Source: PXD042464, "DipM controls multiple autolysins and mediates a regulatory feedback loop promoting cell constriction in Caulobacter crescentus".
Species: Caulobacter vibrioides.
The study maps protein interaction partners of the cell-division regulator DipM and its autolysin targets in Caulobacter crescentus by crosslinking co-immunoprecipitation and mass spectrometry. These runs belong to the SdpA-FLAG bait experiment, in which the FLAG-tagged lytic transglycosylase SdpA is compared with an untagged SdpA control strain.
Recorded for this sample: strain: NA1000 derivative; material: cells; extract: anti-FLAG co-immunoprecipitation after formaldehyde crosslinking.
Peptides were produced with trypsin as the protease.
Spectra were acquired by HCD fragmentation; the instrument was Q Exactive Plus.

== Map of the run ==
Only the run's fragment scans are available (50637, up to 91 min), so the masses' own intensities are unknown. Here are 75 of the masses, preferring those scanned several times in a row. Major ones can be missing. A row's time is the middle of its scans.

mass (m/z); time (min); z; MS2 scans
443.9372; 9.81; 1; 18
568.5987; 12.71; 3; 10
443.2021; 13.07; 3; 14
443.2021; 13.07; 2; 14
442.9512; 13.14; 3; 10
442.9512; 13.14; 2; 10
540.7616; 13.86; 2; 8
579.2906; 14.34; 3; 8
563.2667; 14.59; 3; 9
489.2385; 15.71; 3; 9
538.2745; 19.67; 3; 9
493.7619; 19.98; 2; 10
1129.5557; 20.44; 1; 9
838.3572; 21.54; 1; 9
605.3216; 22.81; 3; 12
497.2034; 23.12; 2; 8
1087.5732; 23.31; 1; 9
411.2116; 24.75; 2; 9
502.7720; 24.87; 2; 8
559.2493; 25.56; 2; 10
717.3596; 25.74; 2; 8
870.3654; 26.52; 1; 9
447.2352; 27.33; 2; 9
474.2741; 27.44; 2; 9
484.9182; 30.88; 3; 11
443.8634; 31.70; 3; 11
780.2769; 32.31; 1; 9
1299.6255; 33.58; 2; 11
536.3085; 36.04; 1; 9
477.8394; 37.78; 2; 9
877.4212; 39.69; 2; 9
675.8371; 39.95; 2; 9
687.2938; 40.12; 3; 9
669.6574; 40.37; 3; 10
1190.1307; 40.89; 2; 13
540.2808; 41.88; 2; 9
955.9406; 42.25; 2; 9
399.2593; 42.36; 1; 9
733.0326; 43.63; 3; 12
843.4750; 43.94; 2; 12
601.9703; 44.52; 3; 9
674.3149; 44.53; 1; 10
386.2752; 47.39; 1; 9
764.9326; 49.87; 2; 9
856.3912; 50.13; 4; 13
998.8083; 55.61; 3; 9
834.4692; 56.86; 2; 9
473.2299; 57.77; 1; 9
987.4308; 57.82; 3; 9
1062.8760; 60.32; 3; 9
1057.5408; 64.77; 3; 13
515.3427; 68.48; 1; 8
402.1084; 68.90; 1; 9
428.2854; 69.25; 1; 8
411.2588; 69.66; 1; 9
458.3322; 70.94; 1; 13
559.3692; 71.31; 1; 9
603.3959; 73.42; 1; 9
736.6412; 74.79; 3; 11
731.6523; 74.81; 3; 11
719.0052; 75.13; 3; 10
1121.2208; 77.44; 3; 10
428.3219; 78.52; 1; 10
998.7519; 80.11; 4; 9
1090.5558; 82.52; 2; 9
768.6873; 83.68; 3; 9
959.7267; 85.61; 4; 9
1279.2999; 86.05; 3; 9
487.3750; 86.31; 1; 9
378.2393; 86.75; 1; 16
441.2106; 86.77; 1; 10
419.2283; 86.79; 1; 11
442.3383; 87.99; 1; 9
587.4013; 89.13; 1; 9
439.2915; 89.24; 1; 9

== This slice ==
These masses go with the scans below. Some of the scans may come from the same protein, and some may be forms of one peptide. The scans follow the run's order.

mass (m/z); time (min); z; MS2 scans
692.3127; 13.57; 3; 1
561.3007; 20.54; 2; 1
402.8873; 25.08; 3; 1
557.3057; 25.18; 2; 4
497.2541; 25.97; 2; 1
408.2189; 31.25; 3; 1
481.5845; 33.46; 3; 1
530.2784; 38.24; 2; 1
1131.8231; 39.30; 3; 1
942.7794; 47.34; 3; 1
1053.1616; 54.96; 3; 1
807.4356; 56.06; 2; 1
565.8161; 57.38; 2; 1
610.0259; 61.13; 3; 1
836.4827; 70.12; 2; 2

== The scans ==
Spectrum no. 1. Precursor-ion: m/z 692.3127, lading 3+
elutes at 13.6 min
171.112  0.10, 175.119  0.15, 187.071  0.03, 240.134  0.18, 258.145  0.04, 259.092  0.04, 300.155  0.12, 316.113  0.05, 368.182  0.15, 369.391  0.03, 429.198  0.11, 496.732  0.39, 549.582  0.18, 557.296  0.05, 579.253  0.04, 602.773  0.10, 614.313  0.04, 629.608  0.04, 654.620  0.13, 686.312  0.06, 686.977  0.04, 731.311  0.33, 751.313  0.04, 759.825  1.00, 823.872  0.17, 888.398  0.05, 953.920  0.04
Labelled peaks: y_14^2 at 759.83; y_9^2 at 496.73; y_13^2 at 731.31; internal EK-H2O at 240.13; y_15^2 at 823.87; y_6^2 at 368.18; y_1 at 175.12; y_18^3 at 654.62; b_3 at 300.16; b_4 at 429.20; y_11^2 at 602.77; b_2 at 171.11; p-H2O^3 at 686.31; y_16^2 at 888.40; internal GEE at 316.11; b_5 at 557.30; y_5 at 579.25; internal EK at 258.15; y_14-NH3^2 at 751.31; b_6 at 614.31; internal EE at 259.09; internal GE at 187.07
Top hit: LGEEKGPC[Carbamidomethyl]PDAADRGSMER [confident, 99%]
Protein: Ribonucleoside-diphosphate reductase (CCNA_03607, A0A0H3CC10)

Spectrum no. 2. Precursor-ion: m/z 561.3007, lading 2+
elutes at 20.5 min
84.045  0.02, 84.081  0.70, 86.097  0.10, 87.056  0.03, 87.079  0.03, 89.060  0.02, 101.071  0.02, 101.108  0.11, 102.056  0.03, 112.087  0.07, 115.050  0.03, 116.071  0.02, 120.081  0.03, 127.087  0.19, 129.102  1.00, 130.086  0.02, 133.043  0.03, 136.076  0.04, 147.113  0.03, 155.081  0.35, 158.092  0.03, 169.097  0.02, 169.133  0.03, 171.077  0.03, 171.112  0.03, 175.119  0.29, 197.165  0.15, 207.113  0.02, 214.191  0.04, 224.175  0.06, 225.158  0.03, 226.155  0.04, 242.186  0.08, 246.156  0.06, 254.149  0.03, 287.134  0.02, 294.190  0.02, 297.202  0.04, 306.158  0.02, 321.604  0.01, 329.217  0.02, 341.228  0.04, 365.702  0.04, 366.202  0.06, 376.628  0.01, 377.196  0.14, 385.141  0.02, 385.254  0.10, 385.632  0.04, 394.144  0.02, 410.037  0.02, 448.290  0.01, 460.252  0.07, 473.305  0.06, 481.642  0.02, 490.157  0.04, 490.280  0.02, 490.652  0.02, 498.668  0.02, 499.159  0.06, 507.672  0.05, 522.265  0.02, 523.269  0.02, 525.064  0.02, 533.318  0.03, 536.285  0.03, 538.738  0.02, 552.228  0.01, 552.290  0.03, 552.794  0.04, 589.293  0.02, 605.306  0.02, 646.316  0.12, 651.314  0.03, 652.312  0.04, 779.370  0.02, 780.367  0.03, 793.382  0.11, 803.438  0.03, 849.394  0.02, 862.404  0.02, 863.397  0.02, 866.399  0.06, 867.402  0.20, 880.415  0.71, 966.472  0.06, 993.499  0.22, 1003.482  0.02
Labelled peaks: y_8 at 880.42; imm. K-NH3 at 84.08; y_1 at 175.12; y_9 at 993.50; y_6 at 646.32; a_1 at 101.11; y_7 at 793.38; imm. L/I at 86.10; b_2 at 242.19; imm. R-NH3 at 112.09; y_4 at 460.25; b_2-H2O at 224.18; a_2 at 214.19; y_1-NH3 at 158.09; b_2-NH3 at 225.16; imm. F at 120.08; imm. E at 102.06; p-H2O^2 at 552.29; y_8-H2O at 862.40; imm. E-H2O at 84.05; y_5 at 589.29; b_3 at 329.22; y_2-NH3 at 287.13
Top hit: KISFGEGVER [confident, 99%]
Protein: Large ribosomal subunit protein bL19 (rplS, P58167)
Probable second peptide in the scan: GPVSQEFEAR (2+, m/z 560.28): b_2 at 155.08; y_2 at 246.16; b_3 at 254.15; y_4 at 522.27; y_5 at 651.31; y_6 at 779.37; y_7 at 866.40

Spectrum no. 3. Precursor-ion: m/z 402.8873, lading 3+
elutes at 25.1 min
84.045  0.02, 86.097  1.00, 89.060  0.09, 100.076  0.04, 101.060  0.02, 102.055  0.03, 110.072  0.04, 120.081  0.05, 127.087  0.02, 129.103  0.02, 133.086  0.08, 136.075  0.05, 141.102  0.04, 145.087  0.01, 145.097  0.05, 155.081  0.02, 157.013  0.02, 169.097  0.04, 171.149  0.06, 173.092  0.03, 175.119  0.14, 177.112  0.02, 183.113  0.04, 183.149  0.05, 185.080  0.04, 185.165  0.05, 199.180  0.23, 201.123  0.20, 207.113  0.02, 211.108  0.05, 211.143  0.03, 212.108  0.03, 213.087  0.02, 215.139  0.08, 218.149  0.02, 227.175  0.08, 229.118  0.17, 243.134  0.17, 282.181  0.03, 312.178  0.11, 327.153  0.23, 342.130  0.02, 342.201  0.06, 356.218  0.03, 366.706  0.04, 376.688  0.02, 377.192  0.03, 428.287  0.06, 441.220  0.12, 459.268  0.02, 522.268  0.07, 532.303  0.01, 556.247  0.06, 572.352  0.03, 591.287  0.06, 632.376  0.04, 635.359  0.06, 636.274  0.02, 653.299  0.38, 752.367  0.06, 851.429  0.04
Labelled peaks: imm. L/I at 86.10; y_5 at 653.30; y_5^2 at 327.15; a_2 at 199.18; internal EV-CO at 201.12; internal LE at 243.13; internal EV at 229.12; y_1 at 175.12; y_3 at 441.22; y_2 at 312.18; b_2 at 227.18; internal LE-CO at 215.14; y_6 at 752.37; internal LEV at 342.20; y_4 at 556.25; internal EV-H2O at 211.11; imm. H at 110.07; y_7 at 851.43; y_3-H2O^2 at 212.11; imm. E at 102.06; b_3 at 356.22; y_6^2 at 376.69; y_5-NH3 at 636.27; internal PD at 213.09; imm. E-H2O at 84.05; internal PDE at 342.13
Top hit: ILEVVPDEHR [confident, 99%]
Protein: Uncharacterized protein (CCNA_02395, A0A0H3C9P1)

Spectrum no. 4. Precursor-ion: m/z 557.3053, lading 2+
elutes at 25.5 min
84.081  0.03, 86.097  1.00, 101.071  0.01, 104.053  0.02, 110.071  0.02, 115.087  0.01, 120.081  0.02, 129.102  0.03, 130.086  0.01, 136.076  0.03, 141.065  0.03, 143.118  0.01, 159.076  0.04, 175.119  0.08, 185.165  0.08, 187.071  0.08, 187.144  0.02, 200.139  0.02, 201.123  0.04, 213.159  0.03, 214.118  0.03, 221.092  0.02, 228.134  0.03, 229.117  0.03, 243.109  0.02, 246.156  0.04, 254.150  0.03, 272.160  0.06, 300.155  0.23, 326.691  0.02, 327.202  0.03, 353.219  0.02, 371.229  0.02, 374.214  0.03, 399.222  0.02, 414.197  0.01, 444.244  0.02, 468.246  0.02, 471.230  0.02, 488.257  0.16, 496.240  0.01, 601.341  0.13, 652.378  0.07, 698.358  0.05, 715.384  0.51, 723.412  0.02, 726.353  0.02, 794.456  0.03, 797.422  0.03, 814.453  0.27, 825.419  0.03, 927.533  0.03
Labelled peaks: imm. L/I at 86.10; y_6 at 715.38; y_7 at 814.45; b_3 at 300.16; y_4 at 488.26; y_5 at 601.34; y_1 at 175.12; internal IV-CO at 185.17; b_2 at 187.07; a_3 at 272.16; y_6-NH3 at 698.36; a_2 at 159.08; y_2 at 246.16; internal DI-CO at 201.12; y_3 at 374.21; internal VN at 214.12; internal IV at 213.16; y_8 at 927.53; internal NL at 228.13; internal DI at 229.12; y_7-NH3 at 797.42; internal IVN at 327.20; y_4-NH3 at 471.23; b_4 at 399.22; internal NQ at 243.11; a_4 at 371.23; internal NL-CO at 200.14; b_5-NH3 at 496.24; imm. Q at 101.07
Top hit: ADIVNLNQAR [confident, 99%]
Protein: DUF4169 domain-containing protein (CCNA_01599, A0A0H3C9U9)

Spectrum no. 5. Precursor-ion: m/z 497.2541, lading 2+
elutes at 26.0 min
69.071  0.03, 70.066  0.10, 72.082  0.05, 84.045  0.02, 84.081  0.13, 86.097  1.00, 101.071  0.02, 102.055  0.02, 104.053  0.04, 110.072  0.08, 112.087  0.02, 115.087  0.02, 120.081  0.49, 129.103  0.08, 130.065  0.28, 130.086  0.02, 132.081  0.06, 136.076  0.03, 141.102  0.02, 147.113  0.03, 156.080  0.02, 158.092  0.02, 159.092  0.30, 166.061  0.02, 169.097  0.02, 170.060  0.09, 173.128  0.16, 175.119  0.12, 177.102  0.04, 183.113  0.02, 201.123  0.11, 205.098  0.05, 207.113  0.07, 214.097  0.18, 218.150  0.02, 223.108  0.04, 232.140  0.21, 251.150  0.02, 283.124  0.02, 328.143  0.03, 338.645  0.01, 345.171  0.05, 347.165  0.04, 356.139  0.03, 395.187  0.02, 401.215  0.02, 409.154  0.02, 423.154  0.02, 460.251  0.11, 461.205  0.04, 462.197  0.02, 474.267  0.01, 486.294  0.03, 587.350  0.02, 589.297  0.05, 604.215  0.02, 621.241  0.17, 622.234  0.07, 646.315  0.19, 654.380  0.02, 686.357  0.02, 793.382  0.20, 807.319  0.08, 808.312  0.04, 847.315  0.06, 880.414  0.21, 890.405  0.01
Relative to scan 2, the neutral mass is about 128.09 Da lighter. The peaks in common include scan 2's y_1, y_4, y_5, y_6, y_7 and y_8. Moved by the same mass: that scan's b_3 to 201.12 (b_2 here).
Labelled peaks: imm. L/I at 86.10; imm. F at 120.08; y_8 at 880.41; y_7 at 793.38; y_6 at 646.32; a_2 at 173.13; y_1 at 175.12; y_4 at 460.25; b_2 at 201.12; imm. V at 72.08; y_5 at 589.30; internal FG at 205.10; internal FG-CO at 177.10; imm. R-NH3 at 112.09; b_2-H2O at 183.11; y_1-NH3 at 158.09; imm. E-H2O at 84.05; imm. E at 102.06
Top hit: ISFGEGVER [confident, 99%]
Protein: Large ribosomal subunit protein bL19 (rplS, P58167)

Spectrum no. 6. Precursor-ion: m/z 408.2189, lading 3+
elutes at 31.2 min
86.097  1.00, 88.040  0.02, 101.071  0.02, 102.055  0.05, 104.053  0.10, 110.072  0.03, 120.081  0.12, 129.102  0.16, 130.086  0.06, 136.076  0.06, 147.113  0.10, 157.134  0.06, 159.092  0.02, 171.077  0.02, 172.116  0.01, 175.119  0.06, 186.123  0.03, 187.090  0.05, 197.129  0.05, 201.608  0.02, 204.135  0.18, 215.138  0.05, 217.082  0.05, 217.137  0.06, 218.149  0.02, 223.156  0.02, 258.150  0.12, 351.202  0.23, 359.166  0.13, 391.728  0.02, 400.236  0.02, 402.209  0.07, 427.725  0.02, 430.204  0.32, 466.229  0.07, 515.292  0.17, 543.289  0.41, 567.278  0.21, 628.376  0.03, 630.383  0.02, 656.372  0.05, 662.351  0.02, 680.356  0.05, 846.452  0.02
Labelled peaks: imm. L/I at 86.10; b_5 at 543.29; b_4 at 430.20; y_3 at 351.20; y_5 at 567.28; y_2 at 204.14; a_5 at 515.29; y_1-H2O at 129.10; b_3 at 359.17; imm. F at 120.08; y_1 at 147.11; a_4 at 402.21; y_4 at 466.23; y_1-NH3 at 130.09; y_6 at 680.36; internal LT at 215.14; b_6 at 656.37; internal LT-H2O at 197.13; internal TD at 217.08; a_6 at 628.38; y_2-H2O at 186.12; b_8-H2O^2 at 427.73; y_6-H2O at 662.35; imm. D at 88.04
Top hit: SRDALLTDFGK [confident, 99%]
Protein: Ribonucleoside-diphosphate reductase (CCNA_03607, A0A0H3CC10)

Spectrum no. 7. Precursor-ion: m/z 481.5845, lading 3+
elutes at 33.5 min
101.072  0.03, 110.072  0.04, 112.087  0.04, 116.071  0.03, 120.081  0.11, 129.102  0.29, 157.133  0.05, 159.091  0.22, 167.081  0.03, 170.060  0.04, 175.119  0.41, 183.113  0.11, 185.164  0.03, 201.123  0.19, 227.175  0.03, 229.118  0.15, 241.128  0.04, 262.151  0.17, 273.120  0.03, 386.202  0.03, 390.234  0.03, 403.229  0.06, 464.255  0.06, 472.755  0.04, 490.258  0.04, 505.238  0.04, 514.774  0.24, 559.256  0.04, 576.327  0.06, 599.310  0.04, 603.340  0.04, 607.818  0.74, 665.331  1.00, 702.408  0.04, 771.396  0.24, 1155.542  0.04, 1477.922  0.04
Labelled peaks: y_11^2 at 665.33; y_10^2 at 607.82; y_1 at 175.12; y_9^2 at 514.77; y_7 at 771.40; imm. W at 159.09; a_2 at 201.12; b_2 at 229.12; y_3 at 403.23; y_8^2 at 464.26; imm. R-NH3 at 112.09; y_10-NH3^2 at 599.31; y_7^2 at 386.20; y_2-NH3 at 273.12
Top hit: IDWTRPAAEIDR [confident, 99%]
Protein: Methionyl-tRNA formyltransferase (fmt, B8GYF1)

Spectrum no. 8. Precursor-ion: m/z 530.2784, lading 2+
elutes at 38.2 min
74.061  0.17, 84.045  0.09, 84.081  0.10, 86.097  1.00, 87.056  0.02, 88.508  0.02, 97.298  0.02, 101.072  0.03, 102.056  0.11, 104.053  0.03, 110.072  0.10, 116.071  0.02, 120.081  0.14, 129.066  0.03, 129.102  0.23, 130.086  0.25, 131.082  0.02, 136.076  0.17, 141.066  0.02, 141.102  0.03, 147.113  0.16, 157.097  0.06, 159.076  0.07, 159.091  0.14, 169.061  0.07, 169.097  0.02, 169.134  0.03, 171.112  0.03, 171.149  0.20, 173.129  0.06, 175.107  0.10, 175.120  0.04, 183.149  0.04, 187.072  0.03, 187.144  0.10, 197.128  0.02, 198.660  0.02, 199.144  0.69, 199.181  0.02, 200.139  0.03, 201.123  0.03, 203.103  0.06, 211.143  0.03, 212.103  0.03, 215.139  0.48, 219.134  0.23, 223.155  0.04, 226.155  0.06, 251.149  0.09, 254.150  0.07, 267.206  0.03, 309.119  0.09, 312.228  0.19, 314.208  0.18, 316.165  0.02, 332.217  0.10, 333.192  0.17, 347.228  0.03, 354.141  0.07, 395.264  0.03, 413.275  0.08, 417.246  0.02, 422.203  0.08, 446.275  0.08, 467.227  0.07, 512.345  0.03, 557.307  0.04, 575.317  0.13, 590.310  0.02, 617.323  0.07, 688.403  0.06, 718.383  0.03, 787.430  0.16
Labelled peaks: imm. L/I at 86.10; y_1-NH3 at 130.09; y_1-H2O at 129.10; y_2 at 333.19; y_1 at 147.11; imm. W at 159.09; y_4 at 575.32; a_1 at 102.06; imm. K-NH3 at 84.08; imm. E-H2O at 84.05; y_3 at 446.28; b_2-H2O at 169.06; b_4-H2O at 354.14; b_5-H2O at 467.23; a_2 at 159.08; y_5 at 688.40; y_4-H2O at 557.31; b_2 at 187.07; imm. N at 87.06; y_2-NH3 at 316.17
Top hit: EGANIELWK [confident, 99%]
Protein: Glutathionylspermidine synthase family (CCNA_02446, A0A0H3CAN6)

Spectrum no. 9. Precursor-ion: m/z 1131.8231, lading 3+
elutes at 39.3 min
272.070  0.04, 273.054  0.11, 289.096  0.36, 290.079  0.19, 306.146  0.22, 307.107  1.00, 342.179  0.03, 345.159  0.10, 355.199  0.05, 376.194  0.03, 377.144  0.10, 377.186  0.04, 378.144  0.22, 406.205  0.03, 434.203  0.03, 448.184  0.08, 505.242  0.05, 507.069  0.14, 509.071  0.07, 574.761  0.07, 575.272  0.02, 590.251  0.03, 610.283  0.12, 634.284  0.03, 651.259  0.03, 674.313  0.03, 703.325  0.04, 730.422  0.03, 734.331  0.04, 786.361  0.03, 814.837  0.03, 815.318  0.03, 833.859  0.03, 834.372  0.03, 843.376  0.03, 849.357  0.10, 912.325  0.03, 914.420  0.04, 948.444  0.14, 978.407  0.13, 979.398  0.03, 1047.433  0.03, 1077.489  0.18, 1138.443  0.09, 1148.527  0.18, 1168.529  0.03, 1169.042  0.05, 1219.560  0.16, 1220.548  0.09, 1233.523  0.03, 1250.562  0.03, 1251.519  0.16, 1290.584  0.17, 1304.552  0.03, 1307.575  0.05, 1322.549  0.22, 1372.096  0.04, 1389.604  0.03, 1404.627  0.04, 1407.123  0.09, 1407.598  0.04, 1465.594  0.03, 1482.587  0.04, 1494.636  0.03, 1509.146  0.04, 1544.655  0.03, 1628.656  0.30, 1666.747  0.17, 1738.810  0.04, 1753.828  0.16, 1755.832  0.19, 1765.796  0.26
Labelled peaks: y_2 at 307.11; y_2-H2O at 289.10; y_13 at 1628.66; b_19 at 1765.80; y_3 at 378.14; b_3 at 306.15; y_2-NH3 at 290.08; b_12 at 1148.53; b_11 at 1077.49; b_14 at 1290.58; b_18 at 1666.75; b_13 at 1219.56; b_10 at 948.44; b_13^2 at 610.28; internal GGFD at 377.14; internal C[Carbamidomethyl]LA at 345.16; b_12^2 at 574.76; b_6 at 505.24; internal PEK at 355.20; b_26^2 at 1307.58; b_4 at 377.19; b_16 at 1404.63; b_27^2 at 1372.10; internal PEKTDY at 734.33; y_28^2 at 1509.15; y_5 at 651.26; y_29^2 at 1544.66; b_7 at 634.28; y_13^2 at 814.84; b_24^2 at 1168.53; b_15^2 at 674.31; b_5 at 434.20; b_18^2 at 833.86
Top hit: AAYAGAEDKAEAAAGGFDVPEKTDYDEC[Carbamidomethyl]LAC[Carbamidomethyl]Q [confident, 99%]
Protein: Ribonucleoside-diphosphate reductase (CCNA_03607, A0A0H3CC10)

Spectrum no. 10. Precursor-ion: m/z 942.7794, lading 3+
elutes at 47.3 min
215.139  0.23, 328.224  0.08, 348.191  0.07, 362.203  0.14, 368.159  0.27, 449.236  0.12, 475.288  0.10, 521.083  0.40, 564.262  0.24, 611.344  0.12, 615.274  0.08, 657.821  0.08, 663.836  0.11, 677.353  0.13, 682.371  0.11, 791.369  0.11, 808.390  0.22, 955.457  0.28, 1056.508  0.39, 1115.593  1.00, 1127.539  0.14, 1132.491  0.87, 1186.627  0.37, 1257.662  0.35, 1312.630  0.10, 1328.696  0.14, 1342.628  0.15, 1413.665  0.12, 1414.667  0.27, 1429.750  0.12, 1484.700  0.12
Labelled peaks: b_10 at 1132.49; y_10 at 1056.51; y_9 at 955.46; y_6 at 564.26; y_8 at 808.39; b_12 at 1342.63; y_11 at 1127.54; y_4 at 362.20; y_7 at 677.35; b_13 at 1413.67; y_15 at 1484.70; y_5 at 449.24; b_7 at 791.37; y_13 at 1312.63; b_11^2 at 615.27
Top hit: AVAYDRDPEDPIATGQATFMLDSSAGK [confident, 99%]
Protein: PaaI-family thioesterase (CCNA_03760, A0A0H3CE86)
Probable second peptide in the scan: TIIETAAAPTEAEIIASGK (2+, m/z 943.51): b_2 at 215.14; b_3 at 328.22; y_5 at 475.29; y_11 at 1115.59; y_12 at 1186.63; y_13 at 1257.66; y_15 at 1429.75

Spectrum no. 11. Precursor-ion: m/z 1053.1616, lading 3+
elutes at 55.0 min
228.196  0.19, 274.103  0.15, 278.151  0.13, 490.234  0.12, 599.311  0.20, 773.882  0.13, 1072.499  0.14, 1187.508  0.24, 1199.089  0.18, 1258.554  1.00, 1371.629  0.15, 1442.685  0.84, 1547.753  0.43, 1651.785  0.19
Labelled peaks: y_12 at 1258.55; y_14 at 1442.69; y_11 at 1187.51; y_5 at 599.31; y_16-H2O at 1651.79; y_13 at 1371.63; internal SEG at 274.10; y_10 at 1072.50
Top hit: MSEGLDEGPILMSQQVAIADDDTAASLHDK [tentative, 60%]
Protein: Methionyl-tRNA formyltransferase (fmt, B8GYF1), if the peptide is right

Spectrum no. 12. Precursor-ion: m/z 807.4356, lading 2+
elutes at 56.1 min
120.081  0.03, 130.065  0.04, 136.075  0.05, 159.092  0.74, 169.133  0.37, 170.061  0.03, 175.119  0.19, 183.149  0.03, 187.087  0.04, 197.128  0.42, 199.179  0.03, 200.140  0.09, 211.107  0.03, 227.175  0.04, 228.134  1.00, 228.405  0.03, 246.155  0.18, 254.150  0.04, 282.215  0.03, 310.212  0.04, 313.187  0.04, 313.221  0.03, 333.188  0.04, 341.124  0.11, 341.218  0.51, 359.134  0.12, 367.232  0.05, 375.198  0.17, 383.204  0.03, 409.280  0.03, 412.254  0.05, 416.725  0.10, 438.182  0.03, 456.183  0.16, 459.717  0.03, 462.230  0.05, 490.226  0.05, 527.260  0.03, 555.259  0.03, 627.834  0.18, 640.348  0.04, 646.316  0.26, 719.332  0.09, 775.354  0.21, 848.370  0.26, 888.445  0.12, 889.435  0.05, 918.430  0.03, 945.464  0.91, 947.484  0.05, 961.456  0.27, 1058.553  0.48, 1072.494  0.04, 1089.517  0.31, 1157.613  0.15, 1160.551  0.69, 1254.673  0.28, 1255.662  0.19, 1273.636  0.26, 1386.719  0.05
Labelled peaks: b_2 at 228.13; y_10 at 1160.55; b_3 at 341.22; y_9 at 1089.52; y_8 at 961.46; y_11 at 1273.64; y_7 at 848.37; y_1 at 175.12; y_2 at 246.16; y_6 at 719.33; a_2 at 200.14; internal NIIA at 412.25; y_12 at 1386.72; y_4 at 462.23; internal IAQ at 313.19; y_3 at 333.19; y_9-NH3 at 1072.49; internal II at 227.18; b_2-NH3 at 211.11; internal II-CO at 199.18; a_3 at 313.22
Top hit: INIIAQLEQEESAR [fairly confident, 90%]
Protein: Large ribosomal subunit protein bL19 (rplS, P58167)

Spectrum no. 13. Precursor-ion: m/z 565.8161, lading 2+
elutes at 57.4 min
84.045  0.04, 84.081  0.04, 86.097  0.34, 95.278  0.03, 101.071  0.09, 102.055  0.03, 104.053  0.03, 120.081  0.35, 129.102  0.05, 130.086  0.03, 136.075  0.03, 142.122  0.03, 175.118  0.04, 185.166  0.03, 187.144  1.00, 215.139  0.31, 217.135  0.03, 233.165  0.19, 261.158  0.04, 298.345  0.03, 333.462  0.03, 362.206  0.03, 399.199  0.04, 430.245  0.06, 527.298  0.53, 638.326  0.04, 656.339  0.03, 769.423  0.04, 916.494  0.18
Labelled peaks: a_2 at 187.14; y_4 at 527.30; imm. F at 120.08; imm. L/I at 86.10; b_2 at 215.14; internal LF-CO at 233.17; y_7 at 916.49; y_3 at 430.25; y_1-H2O at 129.10; imm. E-H2O at 84.05; imm. K-NH3 at 84.08; y_5-H2O at 638.33; internal LF at 261.16; y_6 at 769.42; b_3 at 362.21; y_5 at 656.34; y_1-NH3 at 130.09; imm. E at 102.06
Top hit: TLFLEPPWK [confident, 99%]
Protein: Glutathionylspermidine synthase family (CCNA_02446, A0A0H3CAN6)

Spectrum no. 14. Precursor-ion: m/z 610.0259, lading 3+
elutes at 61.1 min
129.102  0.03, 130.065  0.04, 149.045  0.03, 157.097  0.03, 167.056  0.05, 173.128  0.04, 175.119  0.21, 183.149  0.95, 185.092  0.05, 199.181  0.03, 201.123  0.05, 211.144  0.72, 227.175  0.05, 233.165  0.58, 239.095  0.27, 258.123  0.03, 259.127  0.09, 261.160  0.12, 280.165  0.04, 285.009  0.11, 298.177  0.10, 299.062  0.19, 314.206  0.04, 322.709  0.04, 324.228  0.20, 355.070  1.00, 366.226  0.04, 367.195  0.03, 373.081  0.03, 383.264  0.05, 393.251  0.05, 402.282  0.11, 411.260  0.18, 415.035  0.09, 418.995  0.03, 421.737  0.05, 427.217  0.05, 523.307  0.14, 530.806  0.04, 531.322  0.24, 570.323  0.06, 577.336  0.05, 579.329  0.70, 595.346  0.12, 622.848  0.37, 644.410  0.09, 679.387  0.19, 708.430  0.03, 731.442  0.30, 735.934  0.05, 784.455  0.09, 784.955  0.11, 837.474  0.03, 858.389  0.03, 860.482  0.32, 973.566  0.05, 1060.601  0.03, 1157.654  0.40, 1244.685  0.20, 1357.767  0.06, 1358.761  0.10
Labelled peaks: internal PL-CO at 183.15; internal PL at 211.14; y_10^2 at 579.33; a_2 at 233.17; y_10 at 1157.65; y_11^2 at 622.85; y_7 at 860.48; y_6 at 731.44; y_4 at 531.32; y_1 at 175.12; internal PLL at 324.23; y_11 at 1244.69; y_12^2 at 679.39; internal PLLS at 411.26; y_14^3 at 523.31; b_2 at 261.16; internal PLLSPS at 595.35; y_14^2+i at 784.96; y_3 at 402.28; internal LSP at 298.18; y_5 at 644.41; y_14^2 at 784.46; y_10-H2O^2 at 570.32; y_12 at 1357.77; y_8 at 973.57; internal LS at 201.12; internal SP at 185.09; y_13^2 at 735.93; y_7-H2O^2 at 421.74; internal PSIE at 427.22; internal LL at 227.18; internal LS-CO at 173.13; y_9^2 at 530.81; y_5^2 at 322.71; y_6^2 at 366.23; internal LLS at 314.21; internal LSP-H2O at 280.17; internal SP-CO at 157.10; y_9 at 1060.60; internal LL-CO at 199.18
Top hit: LFPLLSPSIESIEVKR [confident, 99%]
Protein: Large ribosomal subunit protein bL19 (rplS, P58167)

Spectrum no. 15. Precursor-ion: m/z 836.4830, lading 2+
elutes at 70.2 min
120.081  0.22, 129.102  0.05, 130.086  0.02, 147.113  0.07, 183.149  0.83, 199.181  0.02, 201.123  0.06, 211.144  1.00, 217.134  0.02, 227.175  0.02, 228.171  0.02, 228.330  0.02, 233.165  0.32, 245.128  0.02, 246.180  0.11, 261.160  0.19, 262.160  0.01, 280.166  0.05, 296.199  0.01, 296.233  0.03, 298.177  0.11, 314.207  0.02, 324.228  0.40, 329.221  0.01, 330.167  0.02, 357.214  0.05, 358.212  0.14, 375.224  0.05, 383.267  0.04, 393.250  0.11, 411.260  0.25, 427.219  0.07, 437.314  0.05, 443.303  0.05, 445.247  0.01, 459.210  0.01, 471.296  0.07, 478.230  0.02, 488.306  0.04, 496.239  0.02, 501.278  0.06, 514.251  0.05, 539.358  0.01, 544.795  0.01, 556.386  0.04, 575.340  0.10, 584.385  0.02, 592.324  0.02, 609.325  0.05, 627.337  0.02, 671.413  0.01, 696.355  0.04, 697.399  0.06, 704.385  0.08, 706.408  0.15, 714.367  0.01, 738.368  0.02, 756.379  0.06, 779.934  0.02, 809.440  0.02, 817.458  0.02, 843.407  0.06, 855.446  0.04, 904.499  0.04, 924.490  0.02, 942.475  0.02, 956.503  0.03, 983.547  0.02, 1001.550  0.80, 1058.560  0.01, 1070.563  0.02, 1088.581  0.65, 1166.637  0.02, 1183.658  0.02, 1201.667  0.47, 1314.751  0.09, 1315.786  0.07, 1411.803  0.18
Compared with scan 14, this peptide measures about 156.10 Da lighter. Recurring here: scan 14's b_2. Shifted by that mass: scan 14's y_3 to 246.18 (y_2 here), y_4 to 375.22 (y_3 here), y_5 to 488.31 (y_4 here), y_6 to 575.34 (y_5 here), y_7 to 704.39 (y_6 here).
Labelled peaks: internal PL at 211.14; internal PL-CO at 183.15; y_9 at 1001.55; y_10 at 1088.58; y_11 at 1201.67; internal PLL at 324.23; a_2 at 233.17; internal PLLS at 411.26; imm. F at 120.08; b_2 at 261.16; y_13 at 1411.80; y_13^2 at 706.41; b_3 at 358.21; y_2 at 246.18; internal LSP at 298.18; y_5 at 575.34; y_12 at 1314.75; y_6 at 704.39; b_4 at 471.30; internal PSIE at 427.22; y_1 at 147.11; internal LS at 201.12; y_9^2 at 501.28; y_13-H2O^2 at 697.40; internal LSP-H2O at 280.17; y_1-H2O at 129.10; internal PSIES at 514.25; y_3-H2O at 357.21; y_3 at 375.22; a_4 at 443.30; y_4 at 488.31; y_8 at 904.50; a_5 at 556.39; y_1-NH3 at 130.09; y_2-H2O at 228.17; internal FP at 245.13; b_11-H2O at 1166.64; y_10-H2O at 1070.56; internal LL at 227.18; internal PSIESI at 627.34; internal SIE at 330.17; internal FP-CO at 217.13; internal LL-CO at 199.18; y_11-H2O at 1183.66; y_9-H2O at 983.55; internal LLS at 314.21; y_14^2 at 779.93; b_5 at 584.39; b_6 at 671.41; y_10^2 at 544.80; internal ESIE at 459.21; internal LLS-H2O at 296.20
Top hit: LFPLLSPSIESIEVK [confident, 99%]
Protein: Large ribosomal subunit protein bL19 (rplS, P58167)

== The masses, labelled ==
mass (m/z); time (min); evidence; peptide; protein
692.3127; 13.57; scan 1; LGEEKGPC[Carbamidomethyl]PDAADRGSMER; Ribonucleoside-diphosphate reductase (A0A0H3CC10)
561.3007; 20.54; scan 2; KISFGEGVER; rplS
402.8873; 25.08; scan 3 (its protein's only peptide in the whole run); ILEVVPDEHR; Uncharacterized protein (A0A0H3C9P1) (rests on one peptide)
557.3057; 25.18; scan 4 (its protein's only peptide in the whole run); ADIVNLNQAR; DUF4169 domain-containing protein (A0A0H3C9U9) (rests on one peptide)
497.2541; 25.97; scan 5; ISFGEGVER; rplS
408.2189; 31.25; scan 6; SRDALLTDFGK; Ribonucleoside-diphosphate reductase (A0A0H3CC10)
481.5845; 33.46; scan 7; IDWTRPAAEIDR; fmt
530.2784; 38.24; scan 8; EGANIELWK; Glutathionylspermidine synthase family (A0A0H3CAN6)
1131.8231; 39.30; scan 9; AAYAGAEDKAEAAAGGFDVPEKTDYDEC[Carbamidomethyl]LAC[Carbamidomethyl]Q; Ribonucleoside-diphosphate reductase (A0A0H3CC10)
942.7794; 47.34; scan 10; AVAYDRDPEDPIATGQATFMLDSSAGK; PaaI-family thioesterase (A0A0H3CE86)
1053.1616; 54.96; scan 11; MSEGLDEGPILMSQQVAIADDDTAASLHDK (uncertain); fmt, if the peptide is right
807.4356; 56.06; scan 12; INIIAQLEQEESAR; rplS
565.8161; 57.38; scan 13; TLFLEPPWK; Glutathionylspermidine synthase family (A0A0H3CAN6)
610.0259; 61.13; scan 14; LFPLLSPSIESIEVKR; rplS
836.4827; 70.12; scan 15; LFPLLSPSIESIEVK; rplS

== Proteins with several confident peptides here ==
- Scans 1, 6 and 9: 3 peptides of Ribonucleoside-diphosphate reductase (CCNA_03607, A0A0H3CC10). These scans cover residues 41-51, 424-442 and 596-627 of its 627 residues.
- Scans 2, 5, 12, 14 and 15: 5 peptides of Large ribosomal subunit protein bL19 (rplS, P58167). These scans cover residues 3-16 and 69-94 of its 131 residues.
- Scans 8 and 13: 2 peptides of Glutathionylspermidine synthase family (CCNA_02446, A0A0H3CAN6). These scans cover residues 252-260 and 309-317 of its 387 residues.